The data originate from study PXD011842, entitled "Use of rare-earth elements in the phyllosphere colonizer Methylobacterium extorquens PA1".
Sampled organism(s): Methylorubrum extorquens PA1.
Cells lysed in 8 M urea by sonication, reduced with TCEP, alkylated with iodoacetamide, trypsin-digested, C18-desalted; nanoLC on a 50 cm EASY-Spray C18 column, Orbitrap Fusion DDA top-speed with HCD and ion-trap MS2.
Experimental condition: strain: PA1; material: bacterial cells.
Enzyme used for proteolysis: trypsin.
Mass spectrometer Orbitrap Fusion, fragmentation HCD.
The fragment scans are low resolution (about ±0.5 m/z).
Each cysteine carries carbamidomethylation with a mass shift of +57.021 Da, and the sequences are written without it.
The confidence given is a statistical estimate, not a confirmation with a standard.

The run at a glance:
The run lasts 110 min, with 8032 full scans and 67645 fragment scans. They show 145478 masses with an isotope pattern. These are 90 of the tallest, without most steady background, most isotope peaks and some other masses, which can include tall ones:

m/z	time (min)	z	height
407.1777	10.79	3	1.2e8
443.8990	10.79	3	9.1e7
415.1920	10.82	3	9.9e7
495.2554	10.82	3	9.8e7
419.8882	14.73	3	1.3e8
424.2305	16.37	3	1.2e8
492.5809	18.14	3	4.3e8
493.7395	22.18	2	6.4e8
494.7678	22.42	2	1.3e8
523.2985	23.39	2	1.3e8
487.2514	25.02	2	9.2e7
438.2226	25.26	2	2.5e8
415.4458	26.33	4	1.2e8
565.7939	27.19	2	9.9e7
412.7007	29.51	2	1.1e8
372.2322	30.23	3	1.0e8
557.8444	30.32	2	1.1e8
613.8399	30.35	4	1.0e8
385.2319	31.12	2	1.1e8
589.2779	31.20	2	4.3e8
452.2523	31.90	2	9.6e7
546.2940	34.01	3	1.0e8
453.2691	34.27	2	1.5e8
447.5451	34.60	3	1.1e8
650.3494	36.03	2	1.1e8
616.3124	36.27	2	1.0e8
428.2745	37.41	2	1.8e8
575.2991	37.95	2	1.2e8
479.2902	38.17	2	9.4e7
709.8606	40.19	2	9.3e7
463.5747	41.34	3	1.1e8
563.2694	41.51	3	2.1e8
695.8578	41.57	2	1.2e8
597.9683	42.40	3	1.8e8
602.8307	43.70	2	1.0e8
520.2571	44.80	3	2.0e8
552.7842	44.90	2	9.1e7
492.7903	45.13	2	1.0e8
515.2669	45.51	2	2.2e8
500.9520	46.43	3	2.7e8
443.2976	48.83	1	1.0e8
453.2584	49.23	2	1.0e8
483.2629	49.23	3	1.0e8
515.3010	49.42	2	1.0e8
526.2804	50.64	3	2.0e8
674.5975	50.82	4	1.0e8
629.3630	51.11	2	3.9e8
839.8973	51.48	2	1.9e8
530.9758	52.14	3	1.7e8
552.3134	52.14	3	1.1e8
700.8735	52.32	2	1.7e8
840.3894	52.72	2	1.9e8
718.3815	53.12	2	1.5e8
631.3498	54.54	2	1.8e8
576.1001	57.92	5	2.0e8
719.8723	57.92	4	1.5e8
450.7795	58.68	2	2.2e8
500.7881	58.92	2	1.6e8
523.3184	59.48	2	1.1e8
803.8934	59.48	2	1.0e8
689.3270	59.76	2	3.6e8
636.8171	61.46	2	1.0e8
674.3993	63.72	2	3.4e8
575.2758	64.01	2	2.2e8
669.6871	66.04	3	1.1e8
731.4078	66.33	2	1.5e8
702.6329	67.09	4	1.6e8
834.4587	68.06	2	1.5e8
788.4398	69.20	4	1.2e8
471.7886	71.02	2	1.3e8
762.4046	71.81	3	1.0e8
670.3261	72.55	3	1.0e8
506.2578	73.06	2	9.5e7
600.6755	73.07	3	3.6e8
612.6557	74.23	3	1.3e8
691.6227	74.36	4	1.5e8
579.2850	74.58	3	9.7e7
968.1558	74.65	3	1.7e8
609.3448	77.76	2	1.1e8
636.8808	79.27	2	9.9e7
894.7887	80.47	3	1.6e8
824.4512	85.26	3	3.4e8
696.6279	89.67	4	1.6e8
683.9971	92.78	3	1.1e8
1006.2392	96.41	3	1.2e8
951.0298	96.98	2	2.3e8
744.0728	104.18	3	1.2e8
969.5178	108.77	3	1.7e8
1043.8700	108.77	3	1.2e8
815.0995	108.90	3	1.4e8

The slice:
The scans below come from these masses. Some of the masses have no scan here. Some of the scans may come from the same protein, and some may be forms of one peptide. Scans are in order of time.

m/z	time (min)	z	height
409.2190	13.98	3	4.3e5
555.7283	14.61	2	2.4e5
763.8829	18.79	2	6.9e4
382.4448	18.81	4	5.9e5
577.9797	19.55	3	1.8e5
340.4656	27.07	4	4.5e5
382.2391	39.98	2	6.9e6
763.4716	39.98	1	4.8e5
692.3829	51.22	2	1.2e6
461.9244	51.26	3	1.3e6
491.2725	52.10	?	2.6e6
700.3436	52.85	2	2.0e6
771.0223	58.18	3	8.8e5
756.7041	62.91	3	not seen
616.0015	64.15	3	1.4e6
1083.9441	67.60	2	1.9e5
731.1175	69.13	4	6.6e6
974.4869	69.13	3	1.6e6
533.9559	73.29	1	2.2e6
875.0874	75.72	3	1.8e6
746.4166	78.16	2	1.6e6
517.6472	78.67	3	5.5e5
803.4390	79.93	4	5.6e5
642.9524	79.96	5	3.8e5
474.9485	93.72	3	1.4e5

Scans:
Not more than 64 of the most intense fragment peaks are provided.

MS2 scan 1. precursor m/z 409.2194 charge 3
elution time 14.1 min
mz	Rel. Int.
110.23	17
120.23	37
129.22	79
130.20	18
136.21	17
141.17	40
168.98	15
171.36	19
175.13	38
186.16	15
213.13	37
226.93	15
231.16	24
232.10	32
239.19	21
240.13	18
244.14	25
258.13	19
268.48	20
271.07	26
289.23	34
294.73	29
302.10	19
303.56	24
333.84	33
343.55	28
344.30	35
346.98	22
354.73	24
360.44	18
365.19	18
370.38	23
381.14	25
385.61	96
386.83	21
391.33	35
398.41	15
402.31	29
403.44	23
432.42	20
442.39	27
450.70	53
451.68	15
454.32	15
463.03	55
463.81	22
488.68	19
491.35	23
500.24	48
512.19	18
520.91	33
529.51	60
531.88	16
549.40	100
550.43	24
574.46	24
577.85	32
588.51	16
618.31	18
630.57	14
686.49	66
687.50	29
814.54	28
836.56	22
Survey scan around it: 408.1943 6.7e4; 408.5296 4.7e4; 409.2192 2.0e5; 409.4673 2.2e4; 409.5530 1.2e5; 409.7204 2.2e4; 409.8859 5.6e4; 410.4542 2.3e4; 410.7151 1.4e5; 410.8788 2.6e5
Peak assignments:
mz,ion
175.13,y1
289.23,y2
402.31,y3
549.40,y4
686.49,y5
814.54,y6
529.51,y8++
577.85,y9++
385.61,y9+++
141.17,a2
110.23,imm(H)
120.23,imm(F)
550.43,y4 isotope
687.50,y5 isotope
Top hit: APDQKHFLNR, 99%

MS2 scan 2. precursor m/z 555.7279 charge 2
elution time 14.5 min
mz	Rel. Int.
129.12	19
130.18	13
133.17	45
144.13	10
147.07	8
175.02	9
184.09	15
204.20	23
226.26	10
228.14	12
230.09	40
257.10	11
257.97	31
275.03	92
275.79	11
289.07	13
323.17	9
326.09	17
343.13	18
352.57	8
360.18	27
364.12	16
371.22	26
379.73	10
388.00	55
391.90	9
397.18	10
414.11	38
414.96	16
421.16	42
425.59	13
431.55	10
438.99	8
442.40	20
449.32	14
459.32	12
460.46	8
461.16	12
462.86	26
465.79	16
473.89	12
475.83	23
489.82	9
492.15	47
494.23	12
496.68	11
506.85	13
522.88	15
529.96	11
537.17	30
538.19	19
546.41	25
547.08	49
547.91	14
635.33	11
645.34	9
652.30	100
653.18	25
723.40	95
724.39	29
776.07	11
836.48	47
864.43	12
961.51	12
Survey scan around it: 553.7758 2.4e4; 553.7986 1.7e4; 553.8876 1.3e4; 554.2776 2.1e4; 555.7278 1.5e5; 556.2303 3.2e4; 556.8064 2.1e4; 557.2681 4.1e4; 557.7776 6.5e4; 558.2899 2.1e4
Peak assignments:
mz,ion
147.07,y1
204.20,y2
364.12,y3
421.16,y4
492.15,y5
652.30,y6
723.40,y7
836.48,y8
475.83,y9++
275.03,b2
388.00,b3
459.32,b4
129.12,y1-H2O
257.10,b2-H2O
257.97,b2-NH3
371.22,b3-NH3
133.17,a1
360.18,a3
547.08,precursor-H2O++
653.18,y6 isotope
724.39,y7 isotope
Top hit: CNLACAGCGK, 99%

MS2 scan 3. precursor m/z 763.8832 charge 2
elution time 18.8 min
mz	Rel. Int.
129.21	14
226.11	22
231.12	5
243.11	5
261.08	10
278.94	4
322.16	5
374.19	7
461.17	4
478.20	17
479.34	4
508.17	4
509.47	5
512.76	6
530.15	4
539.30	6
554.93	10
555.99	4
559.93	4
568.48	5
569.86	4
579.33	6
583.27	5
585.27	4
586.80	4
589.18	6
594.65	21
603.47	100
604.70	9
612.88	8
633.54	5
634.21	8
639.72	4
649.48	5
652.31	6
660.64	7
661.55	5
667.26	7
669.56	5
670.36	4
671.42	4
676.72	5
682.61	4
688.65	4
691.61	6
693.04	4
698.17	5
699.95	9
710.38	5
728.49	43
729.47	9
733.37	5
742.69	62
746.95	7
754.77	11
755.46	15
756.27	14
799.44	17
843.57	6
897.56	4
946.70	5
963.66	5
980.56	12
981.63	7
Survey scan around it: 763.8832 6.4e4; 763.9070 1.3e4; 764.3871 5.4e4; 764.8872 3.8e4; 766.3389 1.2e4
Peak assignments:
mz,ion
322.16,y2
261.08,b2
374.19,b3
243.11,b2-H2O
754.77,precursor-H2O++
Top hit: YPLVMMMEPLFR, 90%

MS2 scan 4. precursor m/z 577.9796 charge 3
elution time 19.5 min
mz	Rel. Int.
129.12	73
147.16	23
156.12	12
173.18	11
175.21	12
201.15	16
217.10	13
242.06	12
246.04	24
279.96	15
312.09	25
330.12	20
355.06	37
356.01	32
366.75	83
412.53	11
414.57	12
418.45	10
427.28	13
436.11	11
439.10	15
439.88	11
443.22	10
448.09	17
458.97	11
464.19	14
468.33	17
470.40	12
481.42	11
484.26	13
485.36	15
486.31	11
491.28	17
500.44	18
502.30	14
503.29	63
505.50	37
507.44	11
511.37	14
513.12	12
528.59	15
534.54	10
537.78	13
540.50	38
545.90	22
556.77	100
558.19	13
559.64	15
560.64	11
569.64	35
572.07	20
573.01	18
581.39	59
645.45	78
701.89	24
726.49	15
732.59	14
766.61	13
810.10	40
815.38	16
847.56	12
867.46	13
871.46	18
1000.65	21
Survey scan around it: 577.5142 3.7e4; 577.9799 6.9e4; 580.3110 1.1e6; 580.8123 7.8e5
Peak assignments:
mz,ion
175.21,y1
246.04,y2
503.29,y4
732.59,y6
366.75,y6++
847.56,y7
502.30,y9++
545.90,y10++
581.39,y11++
645.45,y12++
701.89,y13++
766.61,y14++
810.10,y15++
540.50,y15+++
201.15,b2
330.12,b3
1000.65,b10
312.09,b3-H2O
173.18,a2
443.22,b4 or b9++
Top hit: LSEIKASGVDTKQEAR, 99%

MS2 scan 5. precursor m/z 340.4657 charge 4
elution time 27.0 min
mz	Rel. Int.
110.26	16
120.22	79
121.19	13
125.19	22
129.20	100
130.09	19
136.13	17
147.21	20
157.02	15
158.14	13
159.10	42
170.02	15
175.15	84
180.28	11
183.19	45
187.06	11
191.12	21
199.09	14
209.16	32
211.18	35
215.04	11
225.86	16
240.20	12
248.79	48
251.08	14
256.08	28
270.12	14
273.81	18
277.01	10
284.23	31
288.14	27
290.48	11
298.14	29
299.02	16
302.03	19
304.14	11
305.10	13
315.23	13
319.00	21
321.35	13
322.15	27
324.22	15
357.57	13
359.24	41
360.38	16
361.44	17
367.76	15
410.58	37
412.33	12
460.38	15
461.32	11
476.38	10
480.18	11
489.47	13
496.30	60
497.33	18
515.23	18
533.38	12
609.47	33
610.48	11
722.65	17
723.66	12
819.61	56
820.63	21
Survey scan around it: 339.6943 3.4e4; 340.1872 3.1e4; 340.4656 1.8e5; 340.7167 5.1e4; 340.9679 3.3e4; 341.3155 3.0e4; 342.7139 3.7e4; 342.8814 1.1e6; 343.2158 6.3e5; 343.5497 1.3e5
Peak assignments:
mz,ion
175.15,y1
288.14,y2
359.24,y3
180.28,y3++
496.30,y4
248.79,y4++
609.47,y5
819.61,y7
410.58,y7++
412.33,b3
209.16,b2-NH3
159.10,imm(W)
497.33,y4 isotope
610.48,y5 isotope
820.63,y7 isotope
Top hit: KPWKPLIHAIR, 99%

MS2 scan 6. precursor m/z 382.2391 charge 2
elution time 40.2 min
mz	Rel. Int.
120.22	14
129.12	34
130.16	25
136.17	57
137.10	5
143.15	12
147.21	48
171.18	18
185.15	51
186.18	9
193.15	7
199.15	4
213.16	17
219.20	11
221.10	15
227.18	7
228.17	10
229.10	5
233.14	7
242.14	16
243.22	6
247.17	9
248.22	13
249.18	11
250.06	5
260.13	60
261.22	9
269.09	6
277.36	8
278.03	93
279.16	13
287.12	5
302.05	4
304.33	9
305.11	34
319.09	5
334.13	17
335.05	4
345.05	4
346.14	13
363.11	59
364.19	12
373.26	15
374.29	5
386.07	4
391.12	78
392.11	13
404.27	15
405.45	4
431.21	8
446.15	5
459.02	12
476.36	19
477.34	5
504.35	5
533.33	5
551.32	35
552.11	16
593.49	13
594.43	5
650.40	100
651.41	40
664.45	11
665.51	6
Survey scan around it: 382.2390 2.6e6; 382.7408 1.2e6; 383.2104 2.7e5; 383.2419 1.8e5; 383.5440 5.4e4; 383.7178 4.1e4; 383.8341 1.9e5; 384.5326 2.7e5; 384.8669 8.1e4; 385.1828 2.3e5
Peak assignments:
mz,ion
147.21,y1
260.13,y2
593.49,y5
650.40,y6
171.18,b2
228.17,b3
391.12,b4
504.35,b5
129.12,y1-H2O
242.14,y2-H2O
143.15,a2
136.17,imm(Y)
392.11,b4 isotope
594.43,y5 isotope
651.41,y6 isotope
Top hit: IGGYILK, 99%

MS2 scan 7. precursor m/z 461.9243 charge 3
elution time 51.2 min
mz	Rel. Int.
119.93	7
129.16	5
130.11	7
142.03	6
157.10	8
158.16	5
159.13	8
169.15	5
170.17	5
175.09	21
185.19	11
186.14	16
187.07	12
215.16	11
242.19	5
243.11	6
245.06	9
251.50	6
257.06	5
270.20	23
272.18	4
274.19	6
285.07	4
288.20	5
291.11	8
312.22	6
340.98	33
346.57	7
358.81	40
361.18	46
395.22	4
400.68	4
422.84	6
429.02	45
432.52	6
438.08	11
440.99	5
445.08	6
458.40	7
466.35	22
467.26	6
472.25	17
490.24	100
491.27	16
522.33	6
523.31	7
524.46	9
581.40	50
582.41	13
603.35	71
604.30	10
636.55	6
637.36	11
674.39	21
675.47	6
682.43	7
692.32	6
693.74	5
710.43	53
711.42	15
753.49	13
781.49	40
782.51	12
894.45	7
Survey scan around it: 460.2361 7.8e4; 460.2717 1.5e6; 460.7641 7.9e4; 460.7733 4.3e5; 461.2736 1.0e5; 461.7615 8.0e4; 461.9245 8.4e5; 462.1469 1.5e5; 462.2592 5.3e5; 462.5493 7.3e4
Peak assignments:
mz,ion
175.09,y1
274.19,y2
361.18,y3
490.24,y4
603.35,y5
674.39,y6
270.20,b2
466.35,b4
581.40,b5
291.11,b5++
710.43,b6
781.49,b7
894.45,b8
157.10,y1-H2O
472.25,y4-H2O
129.16,a1
242.19,a2
467.26,b4 isotope
491.27,y4 isotope
582.41,b5 isotope
604.30,y5 isotope
675.47,y6 isotope
711.42,b6 isotope
782.51,b7 isotope
Top hit: RLPVDEALESVR, 99%

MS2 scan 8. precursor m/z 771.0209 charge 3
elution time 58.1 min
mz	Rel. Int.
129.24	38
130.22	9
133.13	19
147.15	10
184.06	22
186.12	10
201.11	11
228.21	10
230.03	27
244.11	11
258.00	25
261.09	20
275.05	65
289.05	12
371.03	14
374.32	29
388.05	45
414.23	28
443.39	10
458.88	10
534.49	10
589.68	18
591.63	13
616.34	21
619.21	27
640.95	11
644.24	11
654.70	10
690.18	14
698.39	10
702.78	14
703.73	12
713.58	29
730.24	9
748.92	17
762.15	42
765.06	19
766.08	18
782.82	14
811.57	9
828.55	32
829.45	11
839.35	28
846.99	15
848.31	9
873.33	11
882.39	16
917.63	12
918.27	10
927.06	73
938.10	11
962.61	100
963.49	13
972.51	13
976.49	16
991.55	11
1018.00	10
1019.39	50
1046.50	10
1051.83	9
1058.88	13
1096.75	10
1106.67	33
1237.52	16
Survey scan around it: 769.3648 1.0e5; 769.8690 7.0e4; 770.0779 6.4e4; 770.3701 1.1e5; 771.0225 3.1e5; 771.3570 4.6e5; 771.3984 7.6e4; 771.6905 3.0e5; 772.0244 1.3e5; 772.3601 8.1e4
Compared with scan 2, the neutral mass is about 1200.60 Da heavier. Shared peaks include that scan's b2, b3 and y1.
Peak assignments:
mz,ion
147.15,y1
261.09,y2
374.32,y3
616.34,y5
828.55,y7
991.55,y8
1106.67,y9
702.78,y12++
782.82,y13++
811.57,y14++
846.99,y15++
927.06,y16++
962.61,y17++
1019.39,y18++
275.05,b2
388.05,b3
619.21,b5
690.18,b6
848.31,b15++
258.00,b2-NH3
371.03,b3-NH3
730.24,b7-NH3
839.35,b15-H2O++
133.13,a1
129.24,y1-H2O or b2-H2O++
244.11,y2-NH3 or y4++
765.06,precursor-H2O+++
829.45,y7 isotope
Top hit: CNLACAGCGKIDYPDEILNK, 99%

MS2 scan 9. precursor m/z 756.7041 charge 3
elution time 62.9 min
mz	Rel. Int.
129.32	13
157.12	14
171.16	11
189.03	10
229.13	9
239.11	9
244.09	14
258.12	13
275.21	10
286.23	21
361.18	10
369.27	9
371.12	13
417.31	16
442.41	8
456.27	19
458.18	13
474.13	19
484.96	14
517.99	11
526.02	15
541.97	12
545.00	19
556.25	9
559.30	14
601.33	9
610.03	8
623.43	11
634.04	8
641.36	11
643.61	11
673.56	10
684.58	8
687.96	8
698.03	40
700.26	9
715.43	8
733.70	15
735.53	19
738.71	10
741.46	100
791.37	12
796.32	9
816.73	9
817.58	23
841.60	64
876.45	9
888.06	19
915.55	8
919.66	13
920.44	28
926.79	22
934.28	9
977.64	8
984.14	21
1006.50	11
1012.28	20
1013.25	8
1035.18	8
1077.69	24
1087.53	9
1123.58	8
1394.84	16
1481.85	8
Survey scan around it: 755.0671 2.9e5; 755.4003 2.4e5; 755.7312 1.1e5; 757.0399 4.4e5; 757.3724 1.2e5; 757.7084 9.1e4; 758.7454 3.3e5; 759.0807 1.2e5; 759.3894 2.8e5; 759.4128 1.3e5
Peak assignments:
mz,ion
275.21,y2
1006.50,y8
1077.69,y9
1394.84,y12
698.03,y12++
1481.85,y13
741.46,y13++
791.37,y14++
841.60,y15++
926.79,y17++
984.14,y18++
189.03,b2
417.31,b4
474.13,b5
171.16,b2-H2O
456.27,b5-H2O
Top hit: MGIDGITVSPGYAYERAPDQK, 99%

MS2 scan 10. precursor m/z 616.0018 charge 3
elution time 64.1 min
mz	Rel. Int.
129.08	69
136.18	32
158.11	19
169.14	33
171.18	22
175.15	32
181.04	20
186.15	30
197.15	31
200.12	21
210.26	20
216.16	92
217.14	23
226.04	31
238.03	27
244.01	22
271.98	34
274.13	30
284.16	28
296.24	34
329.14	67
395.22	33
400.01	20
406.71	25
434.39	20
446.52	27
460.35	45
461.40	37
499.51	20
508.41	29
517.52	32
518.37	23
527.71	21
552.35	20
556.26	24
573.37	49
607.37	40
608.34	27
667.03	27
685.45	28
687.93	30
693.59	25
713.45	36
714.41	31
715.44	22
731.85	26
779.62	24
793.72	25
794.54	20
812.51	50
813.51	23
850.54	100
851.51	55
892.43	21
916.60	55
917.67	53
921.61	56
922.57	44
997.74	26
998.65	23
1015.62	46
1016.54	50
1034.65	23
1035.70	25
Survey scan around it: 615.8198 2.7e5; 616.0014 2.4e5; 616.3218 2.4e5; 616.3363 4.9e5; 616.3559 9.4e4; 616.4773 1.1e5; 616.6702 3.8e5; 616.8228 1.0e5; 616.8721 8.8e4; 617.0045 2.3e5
Peak assignments:
mz,ion
284.16,y2
607.37,y5
850.54,y8
921.61,y9
1034.65,y10
573.37,y17+++
713.45,b7
812.51,b8
329.14,b3-H2O
685.45,a7
813.51,b8 isotope
851.51,y8 isotope
Top hit: ECGAPVVVIAGGEPLLHK, 90%

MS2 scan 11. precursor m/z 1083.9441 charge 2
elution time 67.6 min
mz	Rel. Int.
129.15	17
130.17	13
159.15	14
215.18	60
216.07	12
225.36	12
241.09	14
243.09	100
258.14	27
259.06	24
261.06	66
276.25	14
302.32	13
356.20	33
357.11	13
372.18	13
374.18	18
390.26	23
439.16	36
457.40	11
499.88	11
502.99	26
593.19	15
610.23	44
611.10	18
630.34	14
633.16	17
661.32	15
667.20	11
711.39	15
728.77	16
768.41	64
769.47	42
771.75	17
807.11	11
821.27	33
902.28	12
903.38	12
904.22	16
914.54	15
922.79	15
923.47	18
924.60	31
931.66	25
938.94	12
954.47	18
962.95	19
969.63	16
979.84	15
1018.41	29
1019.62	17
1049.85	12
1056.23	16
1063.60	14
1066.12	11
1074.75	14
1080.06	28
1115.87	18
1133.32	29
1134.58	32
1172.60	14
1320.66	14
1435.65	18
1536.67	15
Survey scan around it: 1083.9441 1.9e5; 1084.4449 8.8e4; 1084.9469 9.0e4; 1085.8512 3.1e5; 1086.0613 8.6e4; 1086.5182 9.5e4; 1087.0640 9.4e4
Peak assignments:
mz,ion
276.25,y2
439.16,y3
610.23,y5
711.39,y6
1018.41,y9
1133.32,y10
962.95,y16++
243.09,b2
374.18,b3
129.15,y1-H2O
258.14,y2-H2O
593.19,y5-NH3
356.20,b3-H2O
215.18,a2
768.41,y7 or y13++
1074.75,precursor-H2O++
159.15,imm(W)
611.10,y5 isotope
Top hit: ELMEETDWDSYGTGNYEK, 99%

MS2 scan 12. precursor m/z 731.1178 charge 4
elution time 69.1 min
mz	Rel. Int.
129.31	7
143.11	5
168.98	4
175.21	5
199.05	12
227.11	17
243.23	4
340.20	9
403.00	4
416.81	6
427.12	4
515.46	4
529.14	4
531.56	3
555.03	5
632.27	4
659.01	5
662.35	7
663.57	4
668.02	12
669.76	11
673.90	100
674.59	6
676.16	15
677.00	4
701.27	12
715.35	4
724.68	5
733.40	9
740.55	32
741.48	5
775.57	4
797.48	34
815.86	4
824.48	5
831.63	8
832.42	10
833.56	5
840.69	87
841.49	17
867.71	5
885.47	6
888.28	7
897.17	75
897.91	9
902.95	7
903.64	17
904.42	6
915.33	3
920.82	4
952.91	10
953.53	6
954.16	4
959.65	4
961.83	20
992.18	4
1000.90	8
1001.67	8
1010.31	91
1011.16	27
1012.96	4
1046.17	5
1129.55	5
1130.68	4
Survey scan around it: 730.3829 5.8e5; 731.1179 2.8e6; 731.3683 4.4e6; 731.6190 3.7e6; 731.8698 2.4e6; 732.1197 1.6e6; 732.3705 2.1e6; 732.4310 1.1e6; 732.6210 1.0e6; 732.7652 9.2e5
Peak assignments:
mz,ion
175.21,y1
676.16,y11++
740.55,y12++
840.69,y14++
897.17,y15++
961.83,y16++
1010.31,y17++
673.90,y17+++
832.42,b8
903.64,b9
831.63,y14-H2O++
668.02,y17-H2O+++
952.91,y8 or y16-H2O++
833.56,b8 isotope
Top hit: GIKTEGDMAPEISLENQRPAEFVFSR, 99%

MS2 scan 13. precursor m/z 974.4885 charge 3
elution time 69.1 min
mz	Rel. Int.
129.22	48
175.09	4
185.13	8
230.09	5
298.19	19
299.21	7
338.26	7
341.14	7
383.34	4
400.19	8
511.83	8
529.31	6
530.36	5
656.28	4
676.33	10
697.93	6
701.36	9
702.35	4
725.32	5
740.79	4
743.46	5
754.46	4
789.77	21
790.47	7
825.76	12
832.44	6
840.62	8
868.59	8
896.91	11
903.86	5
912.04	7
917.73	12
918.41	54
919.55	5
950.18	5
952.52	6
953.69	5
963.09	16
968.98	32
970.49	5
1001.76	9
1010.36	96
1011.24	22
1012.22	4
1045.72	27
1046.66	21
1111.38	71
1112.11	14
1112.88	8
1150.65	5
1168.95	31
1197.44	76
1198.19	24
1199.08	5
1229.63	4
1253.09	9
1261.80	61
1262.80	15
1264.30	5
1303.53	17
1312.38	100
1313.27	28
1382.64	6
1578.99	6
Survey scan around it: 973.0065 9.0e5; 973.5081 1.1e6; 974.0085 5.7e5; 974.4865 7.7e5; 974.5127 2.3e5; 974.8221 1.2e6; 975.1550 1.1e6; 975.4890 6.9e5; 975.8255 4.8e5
The same neutral mass as scan 12, in a different charge state and at about the same time. Shared peaks include scan 12's b8, y1, y11++, y14++, y15++ and y17++.
Peak assignments:
mz,ion
175.09,y1
952.52,y8
676.33,y11++
840.62,y14++
896.91,y15++
1010.36,y17++
1045.72,y18++
1111.38,y19++
1168.95,y20++
1197.44,y21++
1261.80,y22++
1312.38,y23++
400.19,b4
529.31,b5
701.36,b7
832.44,b8
383.34,b4-NH3
656.28,b13-H2O++
1253.09,y22-NH3++ or y22-H2O++
1303.53,y23-H2O++ or y23-NH3++
702.35,b7 isotope
Top hit: GIKTEGDMAPEISLENQRPAEFVFSR, 99%

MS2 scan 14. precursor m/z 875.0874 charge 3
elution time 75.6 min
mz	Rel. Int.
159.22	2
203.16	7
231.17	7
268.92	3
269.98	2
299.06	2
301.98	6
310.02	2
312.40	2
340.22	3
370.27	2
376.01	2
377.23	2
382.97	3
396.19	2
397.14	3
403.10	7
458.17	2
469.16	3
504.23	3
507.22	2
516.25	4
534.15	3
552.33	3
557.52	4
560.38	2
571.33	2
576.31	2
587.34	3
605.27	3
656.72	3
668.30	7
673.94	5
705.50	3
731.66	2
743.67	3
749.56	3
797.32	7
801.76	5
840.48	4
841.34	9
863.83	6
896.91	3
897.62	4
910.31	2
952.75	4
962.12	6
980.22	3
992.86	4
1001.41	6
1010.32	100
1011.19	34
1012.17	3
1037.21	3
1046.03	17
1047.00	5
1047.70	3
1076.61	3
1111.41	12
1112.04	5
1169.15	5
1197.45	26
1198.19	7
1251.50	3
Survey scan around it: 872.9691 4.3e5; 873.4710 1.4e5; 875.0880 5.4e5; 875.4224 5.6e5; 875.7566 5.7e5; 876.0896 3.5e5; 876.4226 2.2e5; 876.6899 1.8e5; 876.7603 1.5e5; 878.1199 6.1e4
Against scan 12, this peptide measures about 298.20 Da lighter. Shared peaks include that scan's y14++ and y17++. Shifted by that mass: that scan's b8 to 534.15 (b5 here), b9 to 605.27 (b6 here).
Peak assignments:
mz,ion
840.48,y14++
1010.32,y17++
1046.03,y18++
1111.41,y19++
1197.45,y21++
841.34,y22+++
231.17,b2
403.10,b4
534.15,b5
605.27,b6
587.34,b6-H2O
203.16,a2
Top hit: TEGDMAPEISLENQRPAEFVFSR, 90%

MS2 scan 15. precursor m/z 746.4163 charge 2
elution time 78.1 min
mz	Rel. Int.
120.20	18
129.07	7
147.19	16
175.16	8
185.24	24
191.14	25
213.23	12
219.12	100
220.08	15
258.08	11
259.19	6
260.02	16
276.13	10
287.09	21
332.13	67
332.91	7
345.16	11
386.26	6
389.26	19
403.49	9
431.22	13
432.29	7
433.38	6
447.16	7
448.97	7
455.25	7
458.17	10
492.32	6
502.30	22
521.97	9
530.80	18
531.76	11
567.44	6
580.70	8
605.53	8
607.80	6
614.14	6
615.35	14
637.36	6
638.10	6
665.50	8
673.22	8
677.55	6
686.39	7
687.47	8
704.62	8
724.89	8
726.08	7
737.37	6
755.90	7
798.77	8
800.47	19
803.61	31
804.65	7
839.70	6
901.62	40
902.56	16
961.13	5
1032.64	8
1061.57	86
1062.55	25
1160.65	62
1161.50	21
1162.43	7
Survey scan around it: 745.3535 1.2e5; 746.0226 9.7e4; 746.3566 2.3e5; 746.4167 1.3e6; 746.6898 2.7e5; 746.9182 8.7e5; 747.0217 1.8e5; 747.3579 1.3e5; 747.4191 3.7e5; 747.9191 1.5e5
Peak assignments:
mz,ion
147.19,y1
276.13,y2
389.26,y3
502.30,y4
615.35,y5
686.39,y6
800.47,y7
901.62,y8
1061.57,y9
1160.65,y10
637.36,y11++
219.12,b2
332.13,b3
431.22,b4
129.07,y1-H2O
258.08,y2-H2O
191.14,a2
737.37,precursor-H2O++
902.56,y8 isotope
1062.55,y9 isotope
1161.50,y10 isotope
Top hit: FAIVCTNALLLEK, 99%

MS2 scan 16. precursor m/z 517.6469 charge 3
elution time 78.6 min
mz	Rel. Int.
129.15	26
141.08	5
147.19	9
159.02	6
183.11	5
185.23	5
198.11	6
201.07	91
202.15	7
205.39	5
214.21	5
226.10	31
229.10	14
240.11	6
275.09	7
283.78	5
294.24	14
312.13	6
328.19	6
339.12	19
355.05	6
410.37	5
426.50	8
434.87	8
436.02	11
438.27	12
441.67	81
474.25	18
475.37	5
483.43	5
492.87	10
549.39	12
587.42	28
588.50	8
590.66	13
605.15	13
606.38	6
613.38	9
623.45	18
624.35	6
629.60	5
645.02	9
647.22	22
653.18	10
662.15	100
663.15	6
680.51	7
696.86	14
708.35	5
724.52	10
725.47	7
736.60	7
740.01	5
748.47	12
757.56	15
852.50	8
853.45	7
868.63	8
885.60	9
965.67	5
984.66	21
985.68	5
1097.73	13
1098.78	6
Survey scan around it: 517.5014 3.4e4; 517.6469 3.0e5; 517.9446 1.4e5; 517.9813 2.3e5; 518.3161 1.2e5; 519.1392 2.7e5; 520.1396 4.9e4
Peak assignments:
mz,ion
147.19,y1
474.25,y4
587.42,y5
294.24,y5++
757.56,y7
885.60,y8
984.66,y9
492.87,y9++
1097.73,y10
613.38,y11++
662.15,y12++
441.67,y12+++
229.10,b2
426.50,b8++
129.15,y1-H2O
201.07,a2
549.39,y10++ or b5-H2O
475.37,y4 isotope
588.50,y5 isotope
985.68,y9 isotope
1098.78,y10 isotope
Top hit: DLPQIVQGIIAQKK, 99%

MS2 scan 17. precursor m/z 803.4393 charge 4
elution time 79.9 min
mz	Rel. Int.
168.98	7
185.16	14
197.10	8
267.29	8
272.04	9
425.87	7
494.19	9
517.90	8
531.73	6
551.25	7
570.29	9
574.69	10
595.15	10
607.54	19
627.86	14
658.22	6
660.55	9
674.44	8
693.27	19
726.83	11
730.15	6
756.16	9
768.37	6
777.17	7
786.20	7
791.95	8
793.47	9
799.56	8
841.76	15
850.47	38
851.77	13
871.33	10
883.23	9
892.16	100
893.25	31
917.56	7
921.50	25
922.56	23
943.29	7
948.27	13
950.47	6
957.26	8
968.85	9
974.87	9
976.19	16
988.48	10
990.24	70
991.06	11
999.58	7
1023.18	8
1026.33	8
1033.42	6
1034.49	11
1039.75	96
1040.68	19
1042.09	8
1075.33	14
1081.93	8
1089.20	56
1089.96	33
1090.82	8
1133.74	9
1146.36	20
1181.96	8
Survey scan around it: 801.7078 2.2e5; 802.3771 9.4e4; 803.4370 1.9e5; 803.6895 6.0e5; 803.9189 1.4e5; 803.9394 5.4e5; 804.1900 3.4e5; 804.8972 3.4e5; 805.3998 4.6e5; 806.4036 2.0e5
Compared with scan 10, this peptide measures about 1364.74 Da heavier. The peaks in common include that scan's y5, y8, y9 and y10.
Peak assignments:
mz,ion
607.54,y5
793.47,y7
850.47,y8
425.87,y8++
921.50,y9
1034.49,y10
517.90,y10++
1133.74,y11
730.15,y21+++
892.16,b16++
595.15,b16+++
990.24,b18++
660.55,b18+++
1039.75,b19++
1089.20,b20++
1042.09,y20-H2O++
Top hit: RLPVDEALESVRECGAPVVVIAGGEPLLHK, 90%

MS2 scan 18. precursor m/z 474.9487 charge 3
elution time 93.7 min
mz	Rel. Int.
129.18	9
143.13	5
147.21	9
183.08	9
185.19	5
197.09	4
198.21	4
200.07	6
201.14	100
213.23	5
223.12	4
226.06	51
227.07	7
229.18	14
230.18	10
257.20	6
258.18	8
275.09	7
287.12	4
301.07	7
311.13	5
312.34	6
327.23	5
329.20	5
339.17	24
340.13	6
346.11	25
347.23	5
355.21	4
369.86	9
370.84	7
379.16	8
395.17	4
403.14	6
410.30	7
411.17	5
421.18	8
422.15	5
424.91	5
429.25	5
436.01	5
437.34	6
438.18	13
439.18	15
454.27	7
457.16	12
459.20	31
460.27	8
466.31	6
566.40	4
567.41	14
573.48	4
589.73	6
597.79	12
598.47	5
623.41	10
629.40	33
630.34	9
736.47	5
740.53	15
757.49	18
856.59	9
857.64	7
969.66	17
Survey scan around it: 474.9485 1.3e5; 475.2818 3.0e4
Against scan 16, the neutral mass is about 128.09 Da lighter. The peaks in common include that scan's b2 and y1. Moved by the same mass: scan 16's y4 to 346.11 (y3 here), y5 to 459.20 (y4 here), y7 to 629.40 (y6 here), y8 to 757.49 (y7 here), y9 to 856.59 (y8 here).
Peak assignments:
mz,ion
147.21,y1
346.11,y3
459.20,y4
629.40,y6
757.49,y7
856.59,y8
969.66,y9
597.79,y11++
229.18,b2
454.27,b4
567.41,b5
129.18,y1-H2O
257.20,y2-H2O
258.18,y2-NH3
329.20,y3-NH3
740.53,y7-NH3
437.34,b4-NH3
201.14,a2
460.27,y4 isotope
630.34,y6 isotope
Top hit: DLPQIVQGIIAQK, 99%

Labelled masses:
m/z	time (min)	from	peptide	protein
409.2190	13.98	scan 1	APDQKHFLNR	hpnH
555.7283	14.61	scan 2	CNLACAGCGK	hpnH
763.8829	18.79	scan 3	YPLVMMMEPLFR	hpnH
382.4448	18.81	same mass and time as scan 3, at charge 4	YPLVMMMEPLFR	hpnH
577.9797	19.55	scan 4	LSEIKASGVDTKQEAR	hpnH
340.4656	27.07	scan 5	KPWKPLIHAIR	hpnH
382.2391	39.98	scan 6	IGGYILK	hpnH
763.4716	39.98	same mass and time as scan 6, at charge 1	IGGYILK	hpnH
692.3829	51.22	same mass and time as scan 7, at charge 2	RLPVDEALESVR	hpnH
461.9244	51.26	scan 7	RLPVDEALESVR	hpnH
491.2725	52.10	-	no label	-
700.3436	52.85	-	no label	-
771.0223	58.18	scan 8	CNLACAGCGKIDYPDEILNK	hpnH
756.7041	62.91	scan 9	MGIDGITVSPGYAYERAPDQK	hpnH
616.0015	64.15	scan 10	ECGAPVVVIAGGEPLLHK	hpnH
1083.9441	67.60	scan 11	ELMEETDWDSYGTGNYEK	hpnH
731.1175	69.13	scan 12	GIKTEGDMAPEISLENQRPAEFVFSR	hpnH
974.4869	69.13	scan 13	GIKTEGDMAPEISLENQRPAEFVFSR	hpnH
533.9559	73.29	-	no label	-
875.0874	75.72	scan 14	TEGDMAPEISLENQRPAEFVFSR	hpnH
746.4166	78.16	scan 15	FAIVCTNALLLEK	hpnH
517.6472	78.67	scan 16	DLPQIVQGIIAQKK	hpnH
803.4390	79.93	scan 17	RLPVDEALESVRECGAPVVVIAGGEPLLHK	hpnH
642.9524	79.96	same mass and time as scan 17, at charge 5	RLPVDEALESVRECGAPVVVIAGGEPLLHK	hpnH
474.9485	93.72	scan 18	DLPQIVQGIIAQK	hpnH

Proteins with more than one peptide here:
- Scans 1, 2, 3, 4, 5, 6, 7, 8, 9, 10, 11, 12, 13, 14, 15, 16, 17 and 18: 17 peptides of Adenosyl-hopene transferase HpnH (hpnH, A0A1S1P3Y7, Methylorubrum extorquens). These scans cover residues 11-17, 26-114, 190-215, 287-304, 325-361 and 367-382 of its 387 residues.